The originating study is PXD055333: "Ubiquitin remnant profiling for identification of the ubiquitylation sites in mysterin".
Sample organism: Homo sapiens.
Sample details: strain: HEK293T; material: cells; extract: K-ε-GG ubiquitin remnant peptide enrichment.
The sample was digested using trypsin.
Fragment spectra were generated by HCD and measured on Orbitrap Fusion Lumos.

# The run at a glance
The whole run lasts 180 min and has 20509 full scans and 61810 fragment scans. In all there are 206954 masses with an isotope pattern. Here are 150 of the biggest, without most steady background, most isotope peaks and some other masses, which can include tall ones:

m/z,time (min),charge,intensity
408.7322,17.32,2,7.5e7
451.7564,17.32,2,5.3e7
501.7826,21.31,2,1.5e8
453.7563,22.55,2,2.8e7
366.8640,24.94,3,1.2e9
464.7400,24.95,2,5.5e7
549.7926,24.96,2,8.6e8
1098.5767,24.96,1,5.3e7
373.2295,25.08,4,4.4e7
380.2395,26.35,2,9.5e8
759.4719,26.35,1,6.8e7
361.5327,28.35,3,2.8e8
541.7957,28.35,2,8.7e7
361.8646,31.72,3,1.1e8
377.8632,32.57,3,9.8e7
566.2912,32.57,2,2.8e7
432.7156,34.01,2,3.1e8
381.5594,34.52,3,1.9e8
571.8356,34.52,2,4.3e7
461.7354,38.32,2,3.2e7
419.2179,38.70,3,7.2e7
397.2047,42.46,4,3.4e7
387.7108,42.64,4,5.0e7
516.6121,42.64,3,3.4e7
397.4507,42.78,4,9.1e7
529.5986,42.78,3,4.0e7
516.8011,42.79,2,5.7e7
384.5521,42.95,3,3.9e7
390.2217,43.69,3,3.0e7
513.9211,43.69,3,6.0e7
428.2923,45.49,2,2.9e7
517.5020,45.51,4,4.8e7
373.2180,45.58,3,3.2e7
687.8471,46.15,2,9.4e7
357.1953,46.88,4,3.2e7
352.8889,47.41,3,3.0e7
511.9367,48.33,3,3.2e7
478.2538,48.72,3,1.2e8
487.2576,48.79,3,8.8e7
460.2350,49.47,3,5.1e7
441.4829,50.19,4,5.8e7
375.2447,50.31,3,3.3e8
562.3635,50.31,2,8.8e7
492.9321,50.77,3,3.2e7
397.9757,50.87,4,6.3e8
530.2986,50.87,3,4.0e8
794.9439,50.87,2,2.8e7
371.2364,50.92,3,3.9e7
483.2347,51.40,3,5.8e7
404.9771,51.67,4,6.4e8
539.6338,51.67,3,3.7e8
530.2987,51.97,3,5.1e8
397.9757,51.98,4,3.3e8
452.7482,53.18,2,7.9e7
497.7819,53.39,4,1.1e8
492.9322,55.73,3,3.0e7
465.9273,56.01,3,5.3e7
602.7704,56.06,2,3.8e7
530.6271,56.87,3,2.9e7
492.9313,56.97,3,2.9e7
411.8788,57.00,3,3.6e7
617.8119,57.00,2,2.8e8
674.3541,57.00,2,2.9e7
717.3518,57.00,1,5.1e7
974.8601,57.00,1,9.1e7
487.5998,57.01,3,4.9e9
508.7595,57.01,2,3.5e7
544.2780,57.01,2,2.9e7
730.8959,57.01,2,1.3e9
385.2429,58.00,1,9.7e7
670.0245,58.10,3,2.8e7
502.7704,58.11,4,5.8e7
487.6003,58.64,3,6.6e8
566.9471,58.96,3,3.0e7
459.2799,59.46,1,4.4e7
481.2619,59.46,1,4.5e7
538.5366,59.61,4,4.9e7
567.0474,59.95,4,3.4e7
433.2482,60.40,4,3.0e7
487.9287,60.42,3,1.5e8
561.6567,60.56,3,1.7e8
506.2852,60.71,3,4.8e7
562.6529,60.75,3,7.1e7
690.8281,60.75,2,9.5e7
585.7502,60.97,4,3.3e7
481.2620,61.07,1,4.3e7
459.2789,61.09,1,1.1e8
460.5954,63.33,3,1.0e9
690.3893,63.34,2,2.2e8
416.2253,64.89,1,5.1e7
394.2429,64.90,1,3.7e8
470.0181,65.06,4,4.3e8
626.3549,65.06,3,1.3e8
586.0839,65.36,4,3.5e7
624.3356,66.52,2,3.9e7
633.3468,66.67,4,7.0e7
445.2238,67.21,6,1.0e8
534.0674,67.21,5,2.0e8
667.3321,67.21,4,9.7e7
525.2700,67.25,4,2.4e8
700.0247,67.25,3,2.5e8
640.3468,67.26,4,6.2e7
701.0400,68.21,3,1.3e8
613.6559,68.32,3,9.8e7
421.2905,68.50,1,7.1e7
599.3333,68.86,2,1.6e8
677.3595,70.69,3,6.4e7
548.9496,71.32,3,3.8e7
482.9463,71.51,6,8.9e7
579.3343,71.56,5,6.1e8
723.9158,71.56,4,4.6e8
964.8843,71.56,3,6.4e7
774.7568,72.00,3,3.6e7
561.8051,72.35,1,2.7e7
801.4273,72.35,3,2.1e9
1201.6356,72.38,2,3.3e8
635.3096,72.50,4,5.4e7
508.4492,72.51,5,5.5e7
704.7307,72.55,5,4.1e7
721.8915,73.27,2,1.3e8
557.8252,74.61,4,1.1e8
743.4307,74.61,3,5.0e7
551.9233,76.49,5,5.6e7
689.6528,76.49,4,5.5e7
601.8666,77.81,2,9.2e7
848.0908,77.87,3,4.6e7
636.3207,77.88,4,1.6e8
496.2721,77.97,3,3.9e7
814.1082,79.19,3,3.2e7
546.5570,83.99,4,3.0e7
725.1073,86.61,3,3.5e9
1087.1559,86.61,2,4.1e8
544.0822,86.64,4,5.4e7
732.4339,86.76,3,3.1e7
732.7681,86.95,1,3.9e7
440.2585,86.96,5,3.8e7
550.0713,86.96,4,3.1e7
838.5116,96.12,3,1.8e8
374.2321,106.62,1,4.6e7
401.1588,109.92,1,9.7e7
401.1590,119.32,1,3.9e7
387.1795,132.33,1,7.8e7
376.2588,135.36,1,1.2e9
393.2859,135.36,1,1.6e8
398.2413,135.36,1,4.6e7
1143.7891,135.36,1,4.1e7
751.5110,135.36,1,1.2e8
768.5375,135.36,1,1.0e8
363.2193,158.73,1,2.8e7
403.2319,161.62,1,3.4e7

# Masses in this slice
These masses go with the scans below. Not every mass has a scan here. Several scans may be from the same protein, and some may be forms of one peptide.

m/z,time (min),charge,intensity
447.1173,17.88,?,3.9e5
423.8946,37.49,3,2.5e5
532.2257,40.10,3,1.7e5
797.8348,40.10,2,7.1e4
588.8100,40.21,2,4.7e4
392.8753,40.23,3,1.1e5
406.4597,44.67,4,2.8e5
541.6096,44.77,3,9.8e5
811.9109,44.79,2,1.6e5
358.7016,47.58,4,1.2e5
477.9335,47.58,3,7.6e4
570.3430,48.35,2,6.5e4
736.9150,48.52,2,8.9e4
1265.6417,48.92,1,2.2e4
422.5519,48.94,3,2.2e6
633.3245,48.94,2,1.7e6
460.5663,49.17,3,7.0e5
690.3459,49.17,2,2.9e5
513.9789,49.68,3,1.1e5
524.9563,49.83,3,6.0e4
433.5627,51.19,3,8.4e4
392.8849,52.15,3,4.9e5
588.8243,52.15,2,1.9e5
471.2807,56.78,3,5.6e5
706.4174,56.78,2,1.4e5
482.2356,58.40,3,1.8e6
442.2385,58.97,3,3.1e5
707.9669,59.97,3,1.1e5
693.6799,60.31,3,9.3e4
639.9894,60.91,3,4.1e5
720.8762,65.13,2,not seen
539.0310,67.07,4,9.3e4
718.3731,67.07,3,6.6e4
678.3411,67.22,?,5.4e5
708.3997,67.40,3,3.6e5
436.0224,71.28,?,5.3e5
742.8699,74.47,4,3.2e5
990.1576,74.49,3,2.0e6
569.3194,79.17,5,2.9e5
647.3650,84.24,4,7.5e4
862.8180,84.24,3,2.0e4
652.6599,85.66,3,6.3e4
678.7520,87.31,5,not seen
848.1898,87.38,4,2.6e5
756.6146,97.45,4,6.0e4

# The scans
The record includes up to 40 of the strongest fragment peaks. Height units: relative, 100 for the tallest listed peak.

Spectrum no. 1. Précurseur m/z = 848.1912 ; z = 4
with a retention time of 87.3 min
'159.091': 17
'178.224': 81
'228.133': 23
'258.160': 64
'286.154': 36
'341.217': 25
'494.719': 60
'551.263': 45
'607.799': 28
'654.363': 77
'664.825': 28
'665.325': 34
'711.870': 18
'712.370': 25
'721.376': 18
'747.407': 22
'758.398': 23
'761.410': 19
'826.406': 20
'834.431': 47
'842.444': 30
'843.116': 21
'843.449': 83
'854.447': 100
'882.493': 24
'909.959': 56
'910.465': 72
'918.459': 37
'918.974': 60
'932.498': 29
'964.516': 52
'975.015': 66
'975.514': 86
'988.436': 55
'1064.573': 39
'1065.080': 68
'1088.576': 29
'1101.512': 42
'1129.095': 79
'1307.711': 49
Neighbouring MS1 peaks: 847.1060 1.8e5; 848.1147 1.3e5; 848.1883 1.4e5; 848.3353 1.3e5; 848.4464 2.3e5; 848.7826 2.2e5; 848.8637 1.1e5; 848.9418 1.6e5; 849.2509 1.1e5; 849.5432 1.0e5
Top candidate: QTNHC(+57.02)YIAILNIIQGEVDPTQVHK(+114.04)SLQR 0.90
Protein: Tubulin gamma-1 chain (TUBG1, P23258) (or a close relative)
Ion assignments:
- 882.493: y6
- 1307.711: y10
- 654.363: y10^2+
- 711.870: y11^2+
- 761.410: y12^2+
- 854.447: y14^2+
- 918.459: y15^2+
- 975.015: y16^2+
- 1088.576: y18^2+
- 988.436: b8
- 494.719: b8^2+
- 1101.512: b9
- 551.263: b9^2+
- 607.799: b10^2+
- 664.825: b11^2+
- 721.376: b12^2+
- 286.154: y2-17
- 964.516: y7-17
- 909.959: y15-17^2+
- 712.370: b12-18^2+
- 975.514: b17-18^2+
- 228.133: int. LN
- 341.217: int. ILN
- 665.325: b11^2+ isotope
- 910.465: y15-17^2+ isotope

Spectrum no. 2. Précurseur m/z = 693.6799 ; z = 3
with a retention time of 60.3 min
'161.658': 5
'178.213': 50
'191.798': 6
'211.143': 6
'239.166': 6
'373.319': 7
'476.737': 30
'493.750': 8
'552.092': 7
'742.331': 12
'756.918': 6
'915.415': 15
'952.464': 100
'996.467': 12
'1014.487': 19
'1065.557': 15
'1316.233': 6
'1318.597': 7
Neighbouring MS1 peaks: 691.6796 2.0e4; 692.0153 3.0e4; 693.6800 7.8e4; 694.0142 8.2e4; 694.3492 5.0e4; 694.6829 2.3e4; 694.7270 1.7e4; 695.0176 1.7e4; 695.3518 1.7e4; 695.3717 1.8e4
Top candidate: ENTK(+114.04)EQAVIPLTDSEYK 0.90
Protein: OTU domain-containing protein 7B (OTUD7B, Q6GQQ9)
Ion assignments:
- 742.331: y6
- 952.464: y8
- 476.737: y8^2+
- 1065.557: y9
- 915.415: b7
- 1014.487: b8
- 996.467: b8-18
- 211.143: int. IP

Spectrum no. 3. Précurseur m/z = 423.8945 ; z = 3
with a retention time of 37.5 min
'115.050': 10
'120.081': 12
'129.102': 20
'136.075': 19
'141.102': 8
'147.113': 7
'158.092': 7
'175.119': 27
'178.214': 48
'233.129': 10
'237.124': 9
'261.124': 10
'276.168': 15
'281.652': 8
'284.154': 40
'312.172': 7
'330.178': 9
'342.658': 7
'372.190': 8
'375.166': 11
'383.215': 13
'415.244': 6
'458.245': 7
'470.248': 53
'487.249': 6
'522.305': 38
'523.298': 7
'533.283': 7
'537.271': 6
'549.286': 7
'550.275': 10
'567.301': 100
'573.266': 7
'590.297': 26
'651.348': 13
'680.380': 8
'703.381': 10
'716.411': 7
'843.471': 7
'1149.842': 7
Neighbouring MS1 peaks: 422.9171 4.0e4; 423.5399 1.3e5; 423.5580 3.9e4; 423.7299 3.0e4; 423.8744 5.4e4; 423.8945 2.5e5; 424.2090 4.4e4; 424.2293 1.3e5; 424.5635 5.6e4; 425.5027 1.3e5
Top candidate: K(+114.04)SPYLPSAHR 0.99
Protein: Tubulin gamma-1 chain (TUBG1, P23258) (or a close relative)
Ion assignments:
- 175.119: y1
- 383.215: y3
- 470.248: y4
- 567.301: y5
- 284.154: y5^2+
- 680.380: y6
- 330.178: b2
- 590.297: b4
- 703.381: b5
- 158.092: y1-17
- 549.286: y5-18
- 550.275: y5-17
- 573.266: b4-17
- 233.129: int. PY-28
- 261.124: int. PY
- 136.075: imm Y

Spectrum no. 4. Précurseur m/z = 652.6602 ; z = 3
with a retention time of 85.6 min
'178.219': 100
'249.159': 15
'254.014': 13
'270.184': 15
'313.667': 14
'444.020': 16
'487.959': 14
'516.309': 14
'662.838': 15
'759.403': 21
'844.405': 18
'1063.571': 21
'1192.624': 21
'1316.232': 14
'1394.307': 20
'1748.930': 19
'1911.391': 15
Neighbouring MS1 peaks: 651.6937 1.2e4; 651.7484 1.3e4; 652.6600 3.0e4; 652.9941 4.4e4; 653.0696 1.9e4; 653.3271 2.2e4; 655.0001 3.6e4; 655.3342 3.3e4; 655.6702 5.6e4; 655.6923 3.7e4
Top candidate: LGVFSEMEANFK(+114.04)NLSR 0.60; something unlisted 0.40
Protein: Acidic fibroblast growth factor intracellular-binding protein (FIBP, O43427), if the peptide is right
Ion assignments:
- 1063.571: y8
- 1192.624: y9
- 270.184: b3

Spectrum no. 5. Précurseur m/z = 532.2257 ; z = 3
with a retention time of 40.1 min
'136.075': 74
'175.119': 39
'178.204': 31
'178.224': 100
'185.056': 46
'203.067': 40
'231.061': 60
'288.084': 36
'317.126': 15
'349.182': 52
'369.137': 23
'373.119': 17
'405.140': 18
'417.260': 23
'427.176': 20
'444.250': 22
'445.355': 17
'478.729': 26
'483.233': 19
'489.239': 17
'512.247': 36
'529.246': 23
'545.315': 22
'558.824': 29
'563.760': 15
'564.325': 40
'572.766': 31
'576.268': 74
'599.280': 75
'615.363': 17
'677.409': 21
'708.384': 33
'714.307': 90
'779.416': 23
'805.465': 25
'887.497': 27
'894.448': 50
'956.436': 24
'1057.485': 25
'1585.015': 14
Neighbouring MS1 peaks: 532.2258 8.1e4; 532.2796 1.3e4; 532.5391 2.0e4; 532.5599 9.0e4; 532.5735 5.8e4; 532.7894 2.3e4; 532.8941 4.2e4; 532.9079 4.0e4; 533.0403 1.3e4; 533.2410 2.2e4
Top candidate: DDGYSTK(+114.04)DSYSSR 0.99
Protein: RNA-binding motif protein, X chromosome (RBMX, P38159) (or a close relative)
Ion assignments:
- 175.119: y1
- 349.182: y3
- 512.247: y4
- 599.280: y5
- 714.307: y6
- 956.436: y7
- 478.729: y7^2+
- 1057.485: y8
- 529.246: y8^2+
- 572.766: y9^2+
- 231.061: b2
- 288.084: b3
- 563.760: y9-18^2+
- 203.067: a2
- 136.075: imm Y

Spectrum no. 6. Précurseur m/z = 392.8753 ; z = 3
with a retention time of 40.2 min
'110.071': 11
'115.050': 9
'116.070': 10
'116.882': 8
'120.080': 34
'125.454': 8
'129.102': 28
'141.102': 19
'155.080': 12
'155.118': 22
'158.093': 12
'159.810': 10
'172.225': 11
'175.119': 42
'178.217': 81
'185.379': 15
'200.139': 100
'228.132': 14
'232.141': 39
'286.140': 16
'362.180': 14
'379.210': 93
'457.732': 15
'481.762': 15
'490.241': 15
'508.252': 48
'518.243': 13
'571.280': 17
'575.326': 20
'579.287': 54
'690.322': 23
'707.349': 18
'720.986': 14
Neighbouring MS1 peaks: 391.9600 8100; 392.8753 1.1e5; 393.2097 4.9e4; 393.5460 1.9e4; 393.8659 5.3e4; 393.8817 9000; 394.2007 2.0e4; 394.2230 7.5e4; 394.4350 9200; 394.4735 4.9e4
Top candidate: NIK(+114.04)QAEFGR 0.99
Protein: S-adenosylhomocysteine hydrolase-like protein 1 (AHCYL1, O43865) (or a close relative)
Ion assignments:
- 175.119: y1
- 232.141: y2
- 379.210: y3
- 508.252: y4
- 579.287: y5
- 707.349: y6
- 228.132: b2
- 158.093: y1-17
- 362.180: y3-17
- 490.241: y4-18
- 690.322: y6-17
- 200.139: a2
- 571.280: int. K(+114.04)QAE
- 120.080: imm F

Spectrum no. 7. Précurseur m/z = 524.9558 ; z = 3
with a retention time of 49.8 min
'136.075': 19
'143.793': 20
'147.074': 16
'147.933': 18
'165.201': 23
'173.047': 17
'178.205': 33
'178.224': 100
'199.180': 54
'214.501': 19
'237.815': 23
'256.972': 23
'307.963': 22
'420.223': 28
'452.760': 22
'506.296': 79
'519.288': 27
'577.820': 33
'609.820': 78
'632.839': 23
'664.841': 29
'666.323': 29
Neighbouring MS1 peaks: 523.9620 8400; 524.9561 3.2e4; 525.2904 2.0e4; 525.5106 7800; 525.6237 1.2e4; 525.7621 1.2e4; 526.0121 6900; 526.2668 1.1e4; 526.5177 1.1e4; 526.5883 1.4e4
Top candidate: LLQPK(+114.04)NVM(+15.99)VSTGR 0.90
Protein: Tubulin gamma-1 chain (TUBG1, P23258) (or a close relative)
Ion assignments:
- 420.223: y4
- 519.288: y5
- 666.323: y6
- 609.820: y10^2+
- 577.820: y10-64^2+
- 664.841: y11-18^2+
- 199.180: a2

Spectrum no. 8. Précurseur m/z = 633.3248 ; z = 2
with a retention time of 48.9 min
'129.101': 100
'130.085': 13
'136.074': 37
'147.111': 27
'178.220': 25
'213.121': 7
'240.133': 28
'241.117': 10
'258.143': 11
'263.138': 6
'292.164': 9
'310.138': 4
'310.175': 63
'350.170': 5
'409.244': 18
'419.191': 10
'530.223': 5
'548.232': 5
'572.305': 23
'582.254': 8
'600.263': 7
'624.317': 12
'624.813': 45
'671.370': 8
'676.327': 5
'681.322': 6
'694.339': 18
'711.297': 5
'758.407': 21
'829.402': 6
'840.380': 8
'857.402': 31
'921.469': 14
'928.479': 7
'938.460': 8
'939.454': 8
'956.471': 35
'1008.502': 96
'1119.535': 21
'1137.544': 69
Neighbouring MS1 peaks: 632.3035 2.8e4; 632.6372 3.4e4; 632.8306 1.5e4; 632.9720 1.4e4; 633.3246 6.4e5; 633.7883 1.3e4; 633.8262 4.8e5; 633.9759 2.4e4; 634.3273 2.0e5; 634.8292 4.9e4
Top candidate: KESYSVYVYK 0.99
Protein: Histone H2B type 1-D (H2BC5, P58876) (or a close relative)
Ion assignments:
- 147.111: y1
- 310.175: y2
- 409.244: y3
- 572.305: y4
- 671.370: y5
- 758.407: y6
- 921.469: y7
- 1008.502: y8
- 1137.544: y9
- 258.143: b2
- 694.339: b6
- 857.402: b7
- 956.471: b8
- 1119.535: b9
- 129.101: y1-18
- 130.085: y1-17
- 292.164: y2-18
- 240.133: b2-18
- 241.117: b2-17
- 676.327: b6-18
- 840.380: b7-17
- 938.460: b8-18
- 829.402: a7
- 928.479: a8
- 624.317: precursor-18^2+
- 624.813: precursor-17^2+
- 263.138: int. VY
- 350.170: int. YSV
- 136.074: imm Y

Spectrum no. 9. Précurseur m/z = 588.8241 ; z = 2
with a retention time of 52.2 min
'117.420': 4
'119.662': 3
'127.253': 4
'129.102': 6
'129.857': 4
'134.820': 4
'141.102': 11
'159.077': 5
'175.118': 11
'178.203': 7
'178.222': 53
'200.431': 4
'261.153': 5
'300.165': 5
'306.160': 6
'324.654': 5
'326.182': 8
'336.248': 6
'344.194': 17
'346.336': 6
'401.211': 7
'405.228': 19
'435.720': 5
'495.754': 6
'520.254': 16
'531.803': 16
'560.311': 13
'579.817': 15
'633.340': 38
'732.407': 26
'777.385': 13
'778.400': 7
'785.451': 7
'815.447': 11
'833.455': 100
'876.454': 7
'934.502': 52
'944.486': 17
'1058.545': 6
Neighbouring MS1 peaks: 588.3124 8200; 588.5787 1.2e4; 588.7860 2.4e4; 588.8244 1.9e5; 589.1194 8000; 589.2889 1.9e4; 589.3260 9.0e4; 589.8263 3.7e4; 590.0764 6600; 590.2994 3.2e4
Top candidate: K(+114.04)TTVLDVMR 0.99
Protein: Tubulin gamma-1 chain (TUBG1, P23258) (or a close relative)
Ion assignments:
- 175.118: y1
- 306.160: y2
- 405.228: y3
- 520.254: y4
- 633.340: y5
- 732.407: y6
- 833.455: y7
- 934.502: y8
- 344.194: b2
- 815.447: y7-18
- 326.182: b2-18
- 579.817: precursor-18^2+

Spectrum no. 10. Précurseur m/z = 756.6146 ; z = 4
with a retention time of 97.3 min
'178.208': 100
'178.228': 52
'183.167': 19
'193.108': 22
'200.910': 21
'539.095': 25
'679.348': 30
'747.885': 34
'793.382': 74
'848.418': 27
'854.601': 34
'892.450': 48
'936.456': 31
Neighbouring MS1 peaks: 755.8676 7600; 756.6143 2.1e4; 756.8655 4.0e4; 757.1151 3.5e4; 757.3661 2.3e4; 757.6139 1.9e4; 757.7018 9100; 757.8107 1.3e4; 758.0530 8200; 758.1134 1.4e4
Top candidate: QVHPDTGISSK(+114.04)AMGIM(+15.99)NSFVNDIFER 0.30; QVHPDTGISSK(+114.04)AM(+15.99)GIMNSFVNDIFER 0.30; something unlisted 0.40
Protein: Histone H2B type 1-D (H2BC5, P58876) (or a close relative), if the peptide is right
Ion assignments, taking the likeliest candidate:
- 679.348: y5
- 793.382: y6
- 892.450: y7
- 848.418: b8

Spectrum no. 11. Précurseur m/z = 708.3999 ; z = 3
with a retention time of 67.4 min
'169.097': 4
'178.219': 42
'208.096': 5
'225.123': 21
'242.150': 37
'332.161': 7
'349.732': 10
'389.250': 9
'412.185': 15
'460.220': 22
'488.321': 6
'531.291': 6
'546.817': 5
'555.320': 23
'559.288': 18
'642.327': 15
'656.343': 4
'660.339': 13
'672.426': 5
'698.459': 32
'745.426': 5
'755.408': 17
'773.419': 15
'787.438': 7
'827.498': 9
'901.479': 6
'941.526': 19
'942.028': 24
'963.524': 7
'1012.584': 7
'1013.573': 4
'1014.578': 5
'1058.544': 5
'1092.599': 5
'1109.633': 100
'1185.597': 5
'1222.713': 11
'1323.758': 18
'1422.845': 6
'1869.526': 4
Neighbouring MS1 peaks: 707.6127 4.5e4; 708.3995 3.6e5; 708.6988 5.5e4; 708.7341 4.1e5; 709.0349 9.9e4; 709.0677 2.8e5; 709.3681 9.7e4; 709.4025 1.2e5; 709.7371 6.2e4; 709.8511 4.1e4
Top candidate: LQPAYQVTLPGQEPIVK(+114.04)K 0.98
Protein: Eukaryotic translation initiation factor 2D (EIF2D, P41214)
Ion assignments:
- 389.250: y2
- 488.321: y3
- 698.459: y5
- 349.732: y5^2+
- 827.498: y6
- 1012.584: y8
- 1109.633: y9
- 555.320: y9^2+
- 1222.713: y10
- 1323.758: y11
- 1422.845: y12
- 941.526: y16^2+
- 242.150: b2
- 901.479: b8
- 1014.578: b9
- 1092.599: y9-17
- 225.123: b2-17
- 169.097: int. PA
- 332.161: int. PAY
- 412.185: int. PGQE
- 460.220: int. QPAY
- 559.288: int. PAYQV
- 660.339: int. PAYQVT
- 942.028: y16^2+ isotope

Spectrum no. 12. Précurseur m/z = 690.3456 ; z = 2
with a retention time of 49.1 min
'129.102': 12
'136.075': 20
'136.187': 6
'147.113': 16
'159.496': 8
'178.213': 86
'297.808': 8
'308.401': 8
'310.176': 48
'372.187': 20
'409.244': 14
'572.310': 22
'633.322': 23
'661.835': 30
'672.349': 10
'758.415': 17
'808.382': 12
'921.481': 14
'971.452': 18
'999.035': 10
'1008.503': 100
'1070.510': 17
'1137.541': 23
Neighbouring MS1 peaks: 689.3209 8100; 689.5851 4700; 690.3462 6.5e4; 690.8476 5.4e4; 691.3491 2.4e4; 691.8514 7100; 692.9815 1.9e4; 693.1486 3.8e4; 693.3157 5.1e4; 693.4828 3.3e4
Compared with scan 8, the neutral mass is about 114.04 Da heavier. Shared peaks include that scan's y1, y2, y3, y4, y6, y7, y8 and y9. Shifted by that mass: that scan's b2 to 372.187, b6 to 808.382, b7 to 971.452, b8 to 1070.510.
Top candidate: K(+114.04)ESYSVYVYK 0.99
Protein: Histone H2B type 1-D (H2BC5, P58876) (or a close relative)
Ion assignments:
- 147.113: y1
- 310.176: y2
- 409.244: y3
- 572.310: y4
- 758.415: y6
- 921.481: y7
- 1008.503: y8
- 1137.541: y9
- 372.187: b2
- 808.382: b6
- 971.452: b7
- 1070.510: b8
- 129.102: y1-18
- 136.075: imm Y

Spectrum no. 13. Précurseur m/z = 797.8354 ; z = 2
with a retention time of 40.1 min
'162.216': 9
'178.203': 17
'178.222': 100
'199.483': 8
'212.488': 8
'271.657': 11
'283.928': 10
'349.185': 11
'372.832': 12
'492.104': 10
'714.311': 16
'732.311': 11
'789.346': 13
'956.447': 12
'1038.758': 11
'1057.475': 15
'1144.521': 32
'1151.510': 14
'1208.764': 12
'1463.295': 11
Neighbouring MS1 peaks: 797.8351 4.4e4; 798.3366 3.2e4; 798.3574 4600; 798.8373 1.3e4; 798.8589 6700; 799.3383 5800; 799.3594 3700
Same neutral mass as scan 5, at another charge and at about the same time. Shared peaks include scan 5's y3, y6, y7 and y8.
Top candidate: DDGYSTK(+114.04)DSYSSR 0.90
Protein: RNA-binding motif protein, X chromosome (RBMX, P38159) (or a close relative)
Ion assignments:
- 349.185: y3
- 714.311: y6
- 956.447: y7
- 1057.475: y8
- 1144.521: y9

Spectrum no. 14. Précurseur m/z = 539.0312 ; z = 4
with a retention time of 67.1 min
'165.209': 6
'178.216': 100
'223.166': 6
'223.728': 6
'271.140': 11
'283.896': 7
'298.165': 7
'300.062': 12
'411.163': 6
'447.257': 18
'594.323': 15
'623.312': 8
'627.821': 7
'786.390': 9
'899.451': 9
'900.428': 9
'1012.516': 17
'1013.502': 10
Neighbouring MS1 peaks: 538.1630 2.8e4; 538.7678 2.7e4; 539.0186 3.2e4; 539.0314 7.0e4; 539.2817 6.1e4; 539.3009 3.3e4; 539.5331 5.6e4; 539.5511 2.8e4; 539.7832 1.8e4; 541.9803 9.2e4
Top candidate: GEHSIVYLK(+114.04)PSYAFGSVGK 0.90
Protein: Peptidyl-prolyl cis-trans isomerase FKBP4 (FKBP4, Q02790)
Ion assignments:
- 447.257: y5
- 594.323: y6
- 1012.516: y10
- 627.821: y11^2+
- 411.163: b4
- 623.312: b6
- 786.390: b7
- 899.451: b8

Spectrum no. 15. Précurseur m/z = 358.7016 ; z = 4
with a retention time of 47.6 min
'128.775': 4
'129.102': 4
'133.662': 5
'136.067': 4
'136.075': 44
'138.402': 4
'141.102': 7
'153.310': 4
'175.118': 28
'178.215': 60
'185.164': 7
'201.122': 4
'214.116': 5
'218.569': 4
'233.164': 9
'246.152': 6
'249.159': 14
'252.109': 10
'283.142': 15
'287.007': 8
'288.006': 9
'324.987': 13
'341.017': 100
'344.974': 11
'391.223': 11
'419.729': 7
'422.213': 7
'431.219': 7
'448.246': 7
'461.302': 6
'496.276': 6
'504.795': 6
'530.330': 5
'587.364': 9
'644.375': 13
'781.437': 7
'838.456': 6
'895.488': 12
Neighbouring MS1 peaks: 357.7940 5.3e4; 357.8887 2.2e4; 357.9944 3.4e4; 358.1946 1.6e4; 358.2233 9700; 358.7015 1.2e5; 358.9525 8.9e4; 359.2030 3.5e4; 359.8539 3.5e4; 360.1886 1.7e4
Top candidate: IFYINHNIK(+114.04)R 0.99
Protein: E3 ubiquitin-protein ligase NEDD4 (NEDD4, P46934)
Ion assignments:
- 175.118: y1
- 644.375: y4
- 781.437: y5
- 391.223: y5^2+
- 895.488: y6
- 448.246: y6^2+
- 504.795: y7^2+
- 496.276: y7-17^2+
- 233.164: a2
- 136.075: imm Y

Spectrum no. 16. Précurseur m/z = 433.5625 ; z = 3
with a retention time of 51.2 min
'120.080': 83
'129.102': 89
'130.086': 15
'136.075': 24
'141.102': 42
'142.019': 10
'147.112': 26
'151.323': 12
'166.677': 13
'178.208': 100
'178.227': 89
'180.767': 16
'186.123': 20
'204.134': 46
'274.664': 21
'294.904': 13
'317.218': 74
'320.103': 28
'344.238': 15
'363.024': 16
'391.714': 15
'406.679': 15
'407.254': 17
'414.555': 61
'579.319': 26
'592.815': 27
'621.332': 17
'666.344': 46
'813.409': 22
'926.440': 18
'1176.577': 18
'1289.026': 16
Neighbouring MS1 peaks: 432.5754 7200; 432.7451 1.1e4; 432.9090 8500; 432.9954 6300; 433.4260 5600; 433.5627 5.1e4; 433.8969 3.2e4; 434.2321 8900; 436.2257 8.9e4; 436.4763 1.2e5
Top candidate: K(+114.04)DKFSFDLGK 0.60; KDK(+114.04)FSFDLGK 0.40
Protein: Peptidyl-prolyl cis-trans isomerase FKBP4 (FKBP4, Q02790)
Ion assignments, taking the likeliest candidate:
- 147.112: y1
- 204.134: y2
- 317.218: y3
- 666.344: y6
- 813.409: y7
- 129.102: y1-18
- 130.086: y1-17
- 186.123: y2-18
- 120.080: imm F

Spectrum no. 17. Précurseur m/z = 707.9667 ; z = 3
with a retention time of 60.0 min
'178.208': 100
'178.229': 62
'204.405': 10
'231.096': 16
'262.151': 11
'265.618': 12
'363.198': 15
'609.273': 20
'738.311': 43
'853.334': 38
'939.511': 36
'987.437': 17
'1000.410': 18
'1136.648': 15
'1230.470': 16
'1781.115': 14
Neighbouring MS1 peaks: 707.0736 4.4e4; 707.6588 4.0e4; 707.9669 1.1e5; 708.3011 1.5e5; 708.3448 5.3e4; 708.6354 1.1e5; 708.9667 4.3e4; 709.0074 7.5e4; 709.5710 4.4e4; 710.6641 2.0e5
Top candidate: KEDMFK(+114.04)DNFDEMDTSR 0.50; K(+114.04)EDMFKDNFDEMDTSR 0.40
Protein: Tubulin gamma-1 chain (TUBG1, P23258)
Ion assignments, taking the likeliest candidate:
- 262.151: y2
- 363.198: y3
- 609.273: y5
- 738.311: y6
- 853.334: y7
- 1000.410: y8

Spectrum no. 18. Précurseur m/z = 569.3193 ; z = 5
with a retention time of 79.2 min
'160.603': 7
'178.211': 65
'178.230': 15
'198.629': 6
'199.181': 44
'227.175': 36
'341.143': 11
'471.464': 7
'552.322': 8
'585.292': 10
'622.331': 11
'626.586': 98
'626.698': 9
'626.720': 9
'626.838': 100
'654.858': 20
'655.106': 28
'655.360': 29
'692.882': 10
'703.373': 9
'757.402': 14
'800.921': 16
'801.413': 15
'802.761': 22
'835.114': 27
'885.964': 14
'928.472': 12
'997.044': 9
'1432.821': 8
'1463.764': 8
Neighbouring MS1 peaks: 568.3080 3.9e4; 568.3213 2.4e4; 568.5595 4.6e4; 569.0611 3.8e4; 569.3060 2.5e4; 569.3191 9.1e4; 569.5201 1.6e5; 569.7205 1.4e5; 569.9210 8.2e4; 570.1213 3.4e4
Top candidate: LLLPGELAKHAVSEGTKAVTK(+114.04)YTSSK 0.75; LLLPGELAKHAVSEGTK(+114.04)AVTKYTSSK 0.10; something unlisted 0.15
Protein: Histone H2B type 1-D (H2BC5, P58876) (or a close relative)
Ion assignments, taking the likeliest candidate:
- 585.292: y5
- 928.472: y7
- 692.882: y12^2+
- 757.402: y13^2+
- 800.921: y14^2+
- 885.964: y16^2+
- 802.761: y22^3+
- 835.114: y23^3+
- 227.175: b2
- 655.360: y11-18^2+
- 199.181: a2

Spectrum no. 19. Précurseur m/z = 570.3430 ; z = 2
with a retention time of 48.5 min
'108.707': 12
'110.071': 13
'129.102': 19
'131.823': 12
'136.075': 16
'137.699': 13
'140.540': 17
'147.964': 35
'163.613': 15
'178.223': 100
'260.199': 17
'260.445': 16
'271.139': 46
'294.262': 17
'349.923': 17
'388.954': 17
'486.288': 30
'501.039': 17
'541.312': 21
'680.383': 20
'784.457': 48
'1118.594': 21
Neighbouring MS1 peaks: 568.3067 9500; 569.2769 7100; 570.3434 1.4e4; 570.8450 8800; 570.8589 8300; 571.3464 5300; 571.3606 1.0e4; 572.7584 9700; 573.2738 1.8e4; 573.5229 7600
Top candidate: LK(+114.04)GQIPEIK 0.99
Protein: Prefoldin subunit 3 (VBP1, P61758)
Ion assignments:
- 260.199: y2
- 486.288: y4
- 784.457: y7
- 541.312: b4
- 129.102: y1-18

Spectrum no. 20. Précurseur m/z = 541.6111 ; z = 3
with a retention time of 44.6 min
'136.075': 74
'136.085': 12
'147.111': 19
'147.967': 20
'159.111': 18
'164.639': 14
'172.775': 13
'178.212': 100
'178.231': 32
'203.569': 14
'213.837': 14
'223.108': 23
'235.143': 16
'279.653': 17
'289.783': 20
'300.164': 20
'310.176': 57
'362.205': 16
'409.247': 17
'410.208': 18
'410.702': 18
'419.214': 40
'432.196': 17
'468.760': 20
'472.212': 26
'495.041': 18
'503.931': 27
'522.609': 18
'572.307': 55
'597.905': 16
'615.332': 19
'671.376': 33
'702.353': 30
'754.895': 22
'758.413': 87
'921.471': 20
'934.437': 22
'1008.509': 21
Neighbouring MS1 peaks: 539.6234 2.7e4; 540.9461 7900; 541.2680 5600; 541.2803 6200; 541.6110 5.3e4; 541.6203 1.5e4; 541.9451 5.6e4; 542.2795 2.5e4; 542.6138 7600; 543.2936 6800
Against scan 12, the neutral mass is about 243.13 Da heavier. Recurring here: scan 12's y1, y2, y3, y4, y6, y7 and y8. Moved by the same mass: that scan's b2 to 615.332 (b4 here).
Top candidate: SRK(+114.04)ESYSVYVYK 0.99
Protein: Histone H2B type 1-D (H2BC5, P58876) (or a close relative)
Ion assignments:
- 147.111: y1
- 310.176: y2
- 409.247: y3
- 572.307: y4
- 671.376: y5
- 758.413: y6
- 921.471: y7
- 1008.509: y8
- 615.332: b4
- 702.353: b5
- 934.437: b7-18
- 362.205: int. VYV
- 136.075: imm Y

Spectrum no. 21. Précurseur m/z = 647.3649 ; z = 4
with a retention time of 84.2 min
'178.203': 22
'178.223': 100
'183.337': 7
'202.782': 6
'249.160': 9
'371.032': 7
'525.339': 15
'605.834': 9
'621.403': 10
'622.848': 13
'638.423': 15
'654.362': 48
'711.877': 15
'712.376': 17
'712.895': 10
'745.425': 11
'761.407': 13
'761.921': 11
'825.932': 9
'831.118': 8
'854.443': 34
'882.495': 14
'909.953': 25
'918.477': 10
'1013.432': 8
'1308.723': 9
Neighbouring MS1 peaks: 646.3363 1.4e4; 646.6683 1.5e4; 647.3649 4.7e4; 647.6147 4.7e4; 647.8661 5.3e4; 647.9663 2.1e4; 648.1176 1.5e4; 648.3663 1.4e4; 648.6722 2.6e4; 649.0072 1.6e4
Compared with scan 1, the neutral mass is about 803.31 Da lighter. Shared peaks include scan 1's y6, y10^2+, y11^2+, y12^2+, y14^2+ and y15^2+.
Top candidate: IAILNIIQGEVDPTQVHK(+114.04)SLQR 0.99
Protein: Tubulin gamma-1 chain (TUBG1, P23258) (or a close relative)
Ion assignments:
- 745.425: y5
- 882.495: y6
- 605.834: y9^2+
- 654.362: y10^2+
- 711.877: y11^2+
- 761.407: y12^2+
- 825.932: y13^2+
- 854.443: y14^2+
- 918.477: y15^2+
- 525.339: b5
- 638.423: b6
- 909.953: y15-17^2+
- 621.403: b6-17
- 712.376: y11^2+ isotope

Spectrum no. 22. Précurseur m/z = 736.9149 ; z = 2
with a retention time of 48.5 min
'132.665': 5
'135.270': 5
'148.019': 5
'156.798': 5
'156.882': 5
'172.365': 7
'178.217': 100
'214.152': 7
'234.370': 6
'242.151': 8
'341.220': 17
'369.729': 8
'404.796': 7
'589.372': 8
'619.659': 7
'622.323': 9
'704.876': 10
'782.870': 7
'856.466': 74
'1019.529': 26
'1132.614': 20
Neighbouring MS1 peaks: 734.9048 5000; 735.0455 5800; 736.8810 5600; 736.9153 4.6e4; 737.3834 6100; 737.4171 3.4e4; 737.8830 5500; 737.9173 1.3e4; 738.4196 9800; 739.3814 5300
Top candidate: VLQLYPNNK(+114.04)AAK 0.75; VLQLYPNNKAAK(+114.04) 0.15
Protein: Peptidyl-prolyl cis-trans isomerase FKBP4 (FKBP4, Q02790)
Ion assignments, taking the likeliest candidate:
- 856.466: y7
- 1019.529: y8
- 1132.614: y9
- 341.220: b3
- 622.323: y10-17^2+
- 242.151: int. LQ

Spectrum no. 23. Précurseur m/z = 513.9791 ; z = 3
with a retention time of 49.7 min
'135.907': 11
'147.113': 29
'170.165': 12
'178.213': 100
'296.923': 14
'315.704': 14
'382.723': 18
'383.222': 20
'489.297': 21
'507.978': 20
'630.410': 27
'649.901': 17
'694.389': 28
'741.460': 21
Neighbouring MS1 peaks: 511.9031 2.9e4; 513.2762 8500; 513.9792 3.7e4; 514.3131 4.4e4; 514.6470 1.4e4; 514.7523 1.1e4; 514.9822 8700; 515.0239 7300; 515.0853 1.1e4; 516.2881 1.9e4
Top candidate: QLLK(+114.04)NAQLELKK 0.65; something unlisted 0.35
Protein: DnaJ homolog subfamily C member 7 (DNAJC7, Q99615), if the peptide is right
Ion assignments:
- 147.113: y1
- 630.410: y5
- 649.901: y10^2+
- 741.460: y6-17
- 694.389: b5-17
- 382.723: b6-18^2+
- 383.222: b6-17^2+
- 507.978: precursor-18^3+

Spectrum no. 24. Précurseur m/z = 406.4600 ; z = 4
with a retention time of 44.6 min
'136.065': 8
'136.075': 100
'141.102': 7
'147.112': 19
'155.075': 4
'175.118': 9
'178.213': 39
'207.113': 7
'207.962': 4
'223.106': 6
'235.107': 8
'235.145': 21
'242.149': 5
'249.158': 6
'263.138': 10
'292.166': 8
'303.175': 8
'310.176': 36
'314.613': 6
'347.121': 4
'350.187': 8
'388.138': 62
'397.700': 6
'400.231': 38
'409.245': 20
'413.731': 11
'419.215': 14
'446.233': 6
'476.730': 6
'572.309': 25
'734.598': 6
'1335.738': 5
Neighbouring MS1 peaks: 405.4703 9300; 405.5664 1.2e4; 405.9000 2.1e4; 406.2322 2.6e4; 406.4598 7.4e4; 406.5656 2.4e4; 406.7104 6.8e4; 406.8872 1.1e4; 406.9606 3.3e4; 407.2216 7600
The same neutral mass as scan 20, at another charge and at about the same time. The peaks in common include scan 20's y1, y2, y3 and y4.
Top candidate: SRK(+114.04)ESYSVYVYK 0.90
Protein: Histone H2B type 1-D (H2BC5, P58876) (or a close relative)
Ion assignments:
- 147.112: y1
- 310.176: y2
- 409.245: y3
- 572.309: y4
- 476.730: b7^2+
- 292.166: y2-18
- 136.075: imm Y

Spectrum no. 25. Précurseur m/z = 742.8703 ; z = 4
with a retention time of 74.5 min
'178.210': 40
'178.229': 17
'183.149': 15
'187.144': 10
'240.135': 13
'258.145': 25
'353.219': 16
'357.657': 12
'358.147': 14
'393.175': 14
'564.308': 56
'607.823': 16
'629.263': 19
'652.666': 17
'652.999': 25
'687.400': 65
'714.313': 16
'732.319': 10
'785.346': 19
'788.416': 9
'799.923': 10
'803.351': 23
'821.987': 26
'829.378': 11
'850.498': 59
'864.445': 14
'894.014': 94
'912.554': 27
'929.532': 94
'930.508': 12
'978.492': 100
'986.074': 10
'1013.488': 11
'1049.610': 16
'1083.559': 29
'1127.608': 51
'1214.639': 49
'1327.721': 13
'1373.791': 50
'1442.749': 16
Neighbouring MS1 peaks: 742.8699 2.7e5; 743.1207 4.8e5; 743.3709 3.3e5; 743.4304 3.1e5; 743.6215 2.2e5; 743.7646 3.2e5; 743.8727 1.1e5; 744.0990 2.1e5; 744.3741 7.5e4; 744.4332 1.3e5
Top candidate: ATESGAQSAPLPMEGVDISPK(+114.04)QDEGVLK 0.90
Protein: Peptidyl-prolyl cis-trans isomerase FKBP4 (FKBP4, Q02790)
Ion assignments:
- 788.416: y7
- 1127.608: y9
- 564.308: y9^2+
- 1214.639: y10
- 607.823: y10^2+
- 1327.721: y11
- 1442.749: y12
- 799.923: y14^2+
- 864.445: y15^2+
- 978.492: y17^2+
- 652.666: y17^3+
- 1083.559: y19^2+
- 732.319: b8
- 803.351: b9
- 1013.488: b11
- 714.313: b8-18
- 785.346: b9-18
- 629.263: int. PMEGVD
- 652.999: y17^3+ isotope

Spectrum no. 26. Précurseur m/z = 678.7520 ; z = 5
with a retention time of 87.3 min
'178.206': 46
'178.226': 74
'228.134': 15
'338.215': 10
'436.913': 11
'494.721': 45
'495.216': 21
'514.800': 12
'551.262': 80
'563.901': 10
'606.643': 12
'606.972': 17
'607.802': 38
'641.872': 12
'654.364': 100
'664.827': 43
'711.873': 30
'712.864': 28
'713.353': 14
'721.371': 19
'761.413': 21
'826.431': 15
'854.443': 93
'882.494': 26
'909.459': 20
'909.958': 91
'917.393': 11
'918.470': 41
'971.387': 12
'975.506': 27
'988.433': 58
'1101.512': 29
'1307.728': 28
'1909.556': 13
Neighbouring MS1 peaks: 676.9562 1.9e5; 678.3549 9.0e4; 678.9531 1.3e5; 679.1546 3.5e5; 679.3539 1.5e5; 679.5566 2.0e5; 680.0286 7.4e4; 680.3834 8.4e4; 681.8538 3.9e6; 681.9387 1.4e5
Same neutral mass as scan 1, in a different charge state and at about the same time. Recurring here: that scan's b12^2+, y6, y10, y10^2+, y11^2+, y12^2+, y14^2+ and y15^2+.
Top candidate: QTNHC(+57.02)YIAILNIIQGEVDPTQVHK(+114.04)SLQR 0.90
Protein: Tubulin gamma-1 chain (TUBG1, P23258) (or a close relative)
Ion assignments:
- 882.494: y6
- 1307.728: y10
- 654.364: y10^2+
- 711.873: y11^2+
- 761.413: y12^2+
- 854.443: y14^2+
- 918.470: y15^2+
- 917.393: b7
- 988.433: b8
- 494.721: b8^2+
- 1101.512: b9
- 551.262: b9^2+
- 607.802: b10^2+
- 664.827: b11^2+
- 721.371: b12^2+
- 909.459: y15-18^2+
- 909.958: y15-17^2+
- 712.864: b12-17^2+
- 975.506: b17-18^2+
- 228.134: int. LN

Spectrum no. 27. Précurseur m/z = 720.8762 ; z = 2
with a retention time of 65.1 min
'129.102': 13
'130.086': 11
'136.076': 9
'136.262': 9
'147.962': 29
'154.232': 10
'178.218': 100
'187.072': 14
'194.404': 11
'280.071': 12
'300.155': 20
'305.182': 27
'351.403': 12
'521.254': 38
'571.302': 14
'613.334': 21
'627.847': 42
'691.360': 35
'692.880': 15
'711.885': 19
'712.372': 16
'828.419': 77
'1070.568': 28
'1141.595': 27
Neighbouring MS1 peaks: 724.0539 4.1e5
Top candidate: GELAK(+114.04)HAVSEGTK 0.99
Protein: Histone H2B type 1-D (H2BC5, P58876) (or a close relative)
Ion assignments:
- 305.182: y3
- 521.254: y5
- 691.360: y7
- 828.419: y8
- 1070.568: y9
- 1141.595: y10
- 571.302: y10^2+
- 627.847: y11^2+
- 187.072: b2
- 300.155: b3
- 613.334: b5
- 129.102: y1-18
- 130.086: y1-17
- 712.372: precursor-17^2+

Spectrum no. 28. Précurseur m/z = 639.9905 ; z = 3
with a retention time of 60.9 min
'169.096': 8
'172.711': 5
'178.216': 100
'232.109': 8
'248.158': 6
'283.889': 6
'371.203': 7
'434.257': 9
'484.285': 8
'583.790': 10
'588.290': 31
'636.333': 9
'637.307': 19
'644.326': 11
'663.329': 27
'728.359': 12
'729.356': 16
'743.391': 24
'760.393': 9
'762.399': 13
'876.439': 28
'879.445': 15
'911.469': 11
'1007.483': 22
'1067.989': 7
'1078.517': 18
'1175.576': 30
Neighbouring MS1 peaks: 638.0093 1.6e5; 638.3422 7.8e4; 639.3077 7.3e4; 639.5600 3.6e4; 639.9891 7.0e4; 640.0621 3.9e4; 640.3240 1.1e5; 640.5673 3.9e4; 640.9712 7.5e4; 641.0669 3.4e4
Top candidate: AGK(+114.04)LC(+57.02)VPAMNVNDSVTK 0.99
Protein: S-adenosylhomocysteine hydrolase-like protein 1 (AHCYL1, O43865) (or a close relative)
Ion assignments:
- 248.158: y2
- 434.257: y4
- 663.329: y6
- 762.399: y7
- 876.439: y8
- 1007.483: y9
- 1078.517: y10
- 1175.576: y11
- 588.290: y11^2+
- 371.203: b3
- 484.285: b4
- 644.326: b5
- 743.391: b6
- 911.469: b8
- 169.096: int. PA

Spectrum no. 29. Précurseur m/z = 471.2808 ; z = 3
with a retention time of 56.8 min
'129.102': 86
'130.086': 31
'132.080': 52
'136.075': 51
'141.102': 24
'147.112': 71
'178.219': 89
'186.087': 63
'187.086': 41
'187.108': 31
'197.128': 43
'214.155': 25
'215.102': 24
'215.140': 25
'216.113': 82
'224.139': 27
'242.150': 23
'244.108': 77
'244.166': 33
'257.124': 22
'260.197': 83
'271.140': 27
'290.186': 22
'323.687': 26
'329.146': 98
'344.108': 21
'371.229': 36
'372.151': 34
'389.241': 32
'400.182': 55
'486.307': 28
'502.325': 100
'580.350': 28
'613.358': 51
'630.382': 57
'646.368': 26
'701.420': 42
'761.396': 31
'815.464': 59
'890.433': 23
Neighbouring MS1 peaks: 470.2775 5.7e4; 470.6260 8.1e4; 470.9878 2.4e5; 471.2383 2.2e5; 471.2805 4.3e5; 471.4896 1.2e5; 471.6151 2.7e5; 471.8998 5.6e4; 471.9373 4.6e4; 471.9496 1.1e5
Top candidate: QLLK(+114.04)NAQLELK 0.99
Protein: DnaJ homolog subfamily C member 7 (DNAJC7, Q99615)
Ion assignments:
- 147.112: y1
- 260.197: y2
- 389.241: y3
- 502.325: y4
- 630.382: y5
- 701.420: y6
- 815.464: y7
- 242.150: b2
- 129.102: y1-18
- 130.086: y1-17
- 371.229: y3-18
- 613.358: y5-17
- 224.139: b2-18
- 580.350: b4-17
- 290.186: b4-18^2+
- 214.155: a2

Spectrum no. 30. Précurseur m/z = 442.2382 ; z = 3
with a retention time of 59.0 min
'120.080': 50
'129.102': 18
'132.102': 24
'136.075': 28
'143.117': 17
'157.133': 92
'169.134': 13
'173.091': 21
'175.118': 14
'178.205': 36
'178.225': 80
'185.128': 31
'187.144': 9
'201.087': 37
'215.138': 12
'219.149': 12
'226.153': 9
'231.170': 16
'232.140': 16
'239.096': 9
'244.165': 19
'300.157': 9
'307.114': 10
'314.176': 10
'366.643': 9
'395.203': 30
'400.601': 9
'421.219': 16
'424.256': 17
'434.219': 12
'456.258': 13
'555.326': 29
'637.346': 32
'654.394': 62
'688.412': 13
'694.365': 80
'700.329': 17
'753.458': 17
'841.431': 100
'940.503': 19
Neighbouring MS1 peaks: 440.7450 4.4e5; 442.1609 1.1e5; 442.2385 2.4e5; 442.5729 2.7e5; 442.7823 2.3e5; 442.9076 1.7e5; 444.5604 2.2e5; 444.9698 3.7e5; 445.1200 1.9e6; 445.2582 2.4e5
Top candidate: ALEAVFGK(+114.04)YGR 0.99
Protein: RNA-binding motif protein, X chromosome (RBMX, P38159)
Ion assignments:
- 175.118: y1
- 232.140: y2
- 395.203: y3
- 637.346: y4
- 694.365: y5
- 841.431: y6
- 421.219: y6^2+
- 940.503: y7
- 185.128: b2
- 314.176: b3
- 157.133: a2
- 173.091: int. EA-28
- 201.087: int. EA
- 300.157: int. EAV
- 120.080: imm F
- 136.075: imm Y

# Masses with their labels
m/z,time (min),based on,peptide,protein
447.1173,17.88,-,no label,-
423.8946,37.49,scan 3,K(+114.04)SPYLPSAHR,TUBG1 (or a close relative)
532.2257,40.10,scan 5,DDGYSTK(+114.04)DSYSSR,RBMX (or a close relative)
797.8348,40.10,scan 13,DDGYSTK(+114.04)DSYSSR,RBMX (or a close relative)
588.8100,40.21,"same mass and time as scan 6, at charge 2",NIK(+114.04)QAEFGR,AHCYL1 (or a close relative)
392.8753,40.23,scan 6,NIK(+114.04)QAEFGR,AHCYL1 (or a close relative)
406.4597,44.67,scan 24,SRK(+114.04)ESYSVYVYK,H2BC5 (or a close relative)
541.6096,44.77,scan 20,SRK(+114.04)ESYSVYVYK,H2BC5 (or a close relative)
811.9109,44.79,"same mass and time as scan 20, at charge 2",SRK(+114.04)ESYSVYVYK,H2BC5 (or a close relative)
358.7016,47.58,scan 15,IFYINHNIK(+114.04)R,NEDD4
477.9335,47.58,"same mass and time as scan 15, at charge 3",IFYINHNIK(+114.04)R,NEDD4
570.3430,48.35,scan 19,LK(+114.04)GQIPEIK,VBP1
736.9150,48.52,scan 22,VLQLYPNNK(+114.04)AAK (site uncertain),FKBP4
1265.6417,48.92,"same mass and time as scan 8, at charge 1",KESYSVYVYK,H2BC5 (or a close relative)
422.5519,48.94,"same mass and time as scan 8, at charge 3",KESYSVYVYK,H2BC5 (or a close relative)
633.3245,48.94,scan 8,KESYSVYVYK,H2BC5 (or a close relative)
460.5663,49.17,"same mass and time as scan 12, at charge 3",K(+114.04)ESYSVYVYK,H2BC5 (or a close relative)
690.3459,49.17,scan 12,K(+114.04)ESYSVYVYK,H2BC5 (or a close relative)
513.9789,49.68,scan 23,QLLK(+114.04)NAQLELKK (uncertain),"DNAJC7, if the peptide is right"
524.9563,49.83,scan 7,LLQPK(+114.04)NVM(+15.99)VSTGR,TUBG1 (or a close relative)
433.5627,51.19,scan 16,K(+114.04)DKFSFDLGK (site uncertain),FKBP4
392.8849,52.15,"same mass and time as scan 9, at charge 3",K(+114.04)TTVLDVMR,TUBG1 (or a close relative)
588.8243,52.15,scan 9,K(+114.04)TTVLDVMR,TUBG1 (or a close relative)
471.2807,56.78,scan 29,QLLK(+114.04)NAQLELK,DNAJC7
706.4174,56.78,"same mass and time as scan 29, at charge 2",QLLK(+114.04)NAQLELK,DNAJC7
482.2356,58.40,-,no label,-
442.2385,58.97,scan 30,ALEAVFGK(+114.04)YGR,RBMX
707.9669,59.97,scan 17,KEDMFK(+114.04)DNFDEMDTSR (site uncertain),TUBG1
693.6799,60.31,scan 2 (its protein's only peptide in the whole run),ENTK(+114.04)EQAVIPLTDSEYK,OTUD7B (rests on one peptide)
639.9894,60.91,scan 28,AGK(+114.04)LC(+57.02)VPAMNVNDSVTK,AHCYL1 (or a close relative)
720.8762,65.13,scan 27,GELAK(+114.04)HAVSEGTK,H2BC5 (or a close relative)
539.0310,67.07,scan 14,GEHSIVYLK(+114.04)PSYAFGSVGK,FKBP4
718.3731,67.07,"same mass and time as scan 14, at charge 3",GEHSIVYLK(+114.04)PSYAFGSVGK,FKBP4
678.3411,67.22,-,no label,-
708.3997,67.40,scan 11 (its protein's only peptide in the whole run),LQPAYQVTLPGQEPIVK(+114.04)K,EIF2D (rests on one peptide)
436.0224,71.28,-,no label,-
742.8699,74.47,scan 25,ATESGAQSAPLPMEGVDISPK(+114.04)QDEGVLK,FKBP4
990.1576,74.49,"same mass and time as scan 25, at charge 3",ATESGAQSAPLPMEGVDISPK(+114.04)QDEGVLK,FKBP4
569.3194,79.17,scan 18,LLLPGELAKHAVSEGTKAVTK(+114.04)YTSSK (site uncertain),H2BC5 (or a close relative)
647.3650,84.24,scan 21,IAILNIIQGEVDPTQVHK(+114.04)SLQR,TUBG1 (or a close relative)
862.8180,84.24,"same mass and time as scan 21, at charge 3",IAILNIIQGEVDPTQVHK(+114.04)SLQR,TUBG1 (or a close relative)
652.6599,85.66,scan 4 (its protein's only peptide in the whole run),LGVFSEMEANFK(+114.04)NLSR (uncertain),"FIBP, if the peptide is right (rests on one peptide)"
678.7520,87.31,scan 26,QTNHC(+57.02)YIAILNIIQGEVDPTQVHK(+114.04)SLQR,TUBG1 (or a close relative)
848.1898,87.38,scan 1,QTNHC(+57.02)YIAILNIIQGEVDPTQVHK(+114.04)SLQR,TUBG1 (or a close relative)
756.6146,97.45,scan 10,QVHPDTGISSK(+114.04)AMGIM(+15.99)NSFVNDIFER (only a guess),"H2BC5 (or a close relative), if the peptide is right"

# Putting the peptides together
- Scans 1, 3, 7, 9, 17, 21 and 26: 6 peptides of Tubulin gamma-1 chain (TUBG1, P23258). These scans cover residues 287-295, 297-309, 312-339, 363-372 and 410-425 of its 451 residues. 5 of the peptides could also come from a close relative.
- Scans 5, 13 and 30: 2 peptides of RNA-binding motif protein, X chromosome (RBMX, P38159). These scans cover residues 23-33 and 211-223 of its 391 residues. 1 of the peptides could also come from a close relative.
- Scans 6 and 28: 2 peptides of S-adenosylhomocysteine hydrolase-like protein 1 (AHCYL1, O43865). These scans cover residues 109-117 and 268-284 of its 530 residues. Each could also come from a close relative.
- Scans 8, 12, 18, 20, 24 and 27: 4 peptides of Histone H2B type 1-D (H2BC5, P58876). These scans cover residues 33-44 and 101-126 of its 126 residues. Each could also come from a close relative. Scan 10 may belong here too.
- Scans 14, 16, 22 and 25: 4 peptides of Peptidyl-prolyl cis-trans isomerase FKBP4 (FKBP4, Q02790). These scans cover residues 8-35, 74-83, 214-232 and 379-390 of its 459 residues.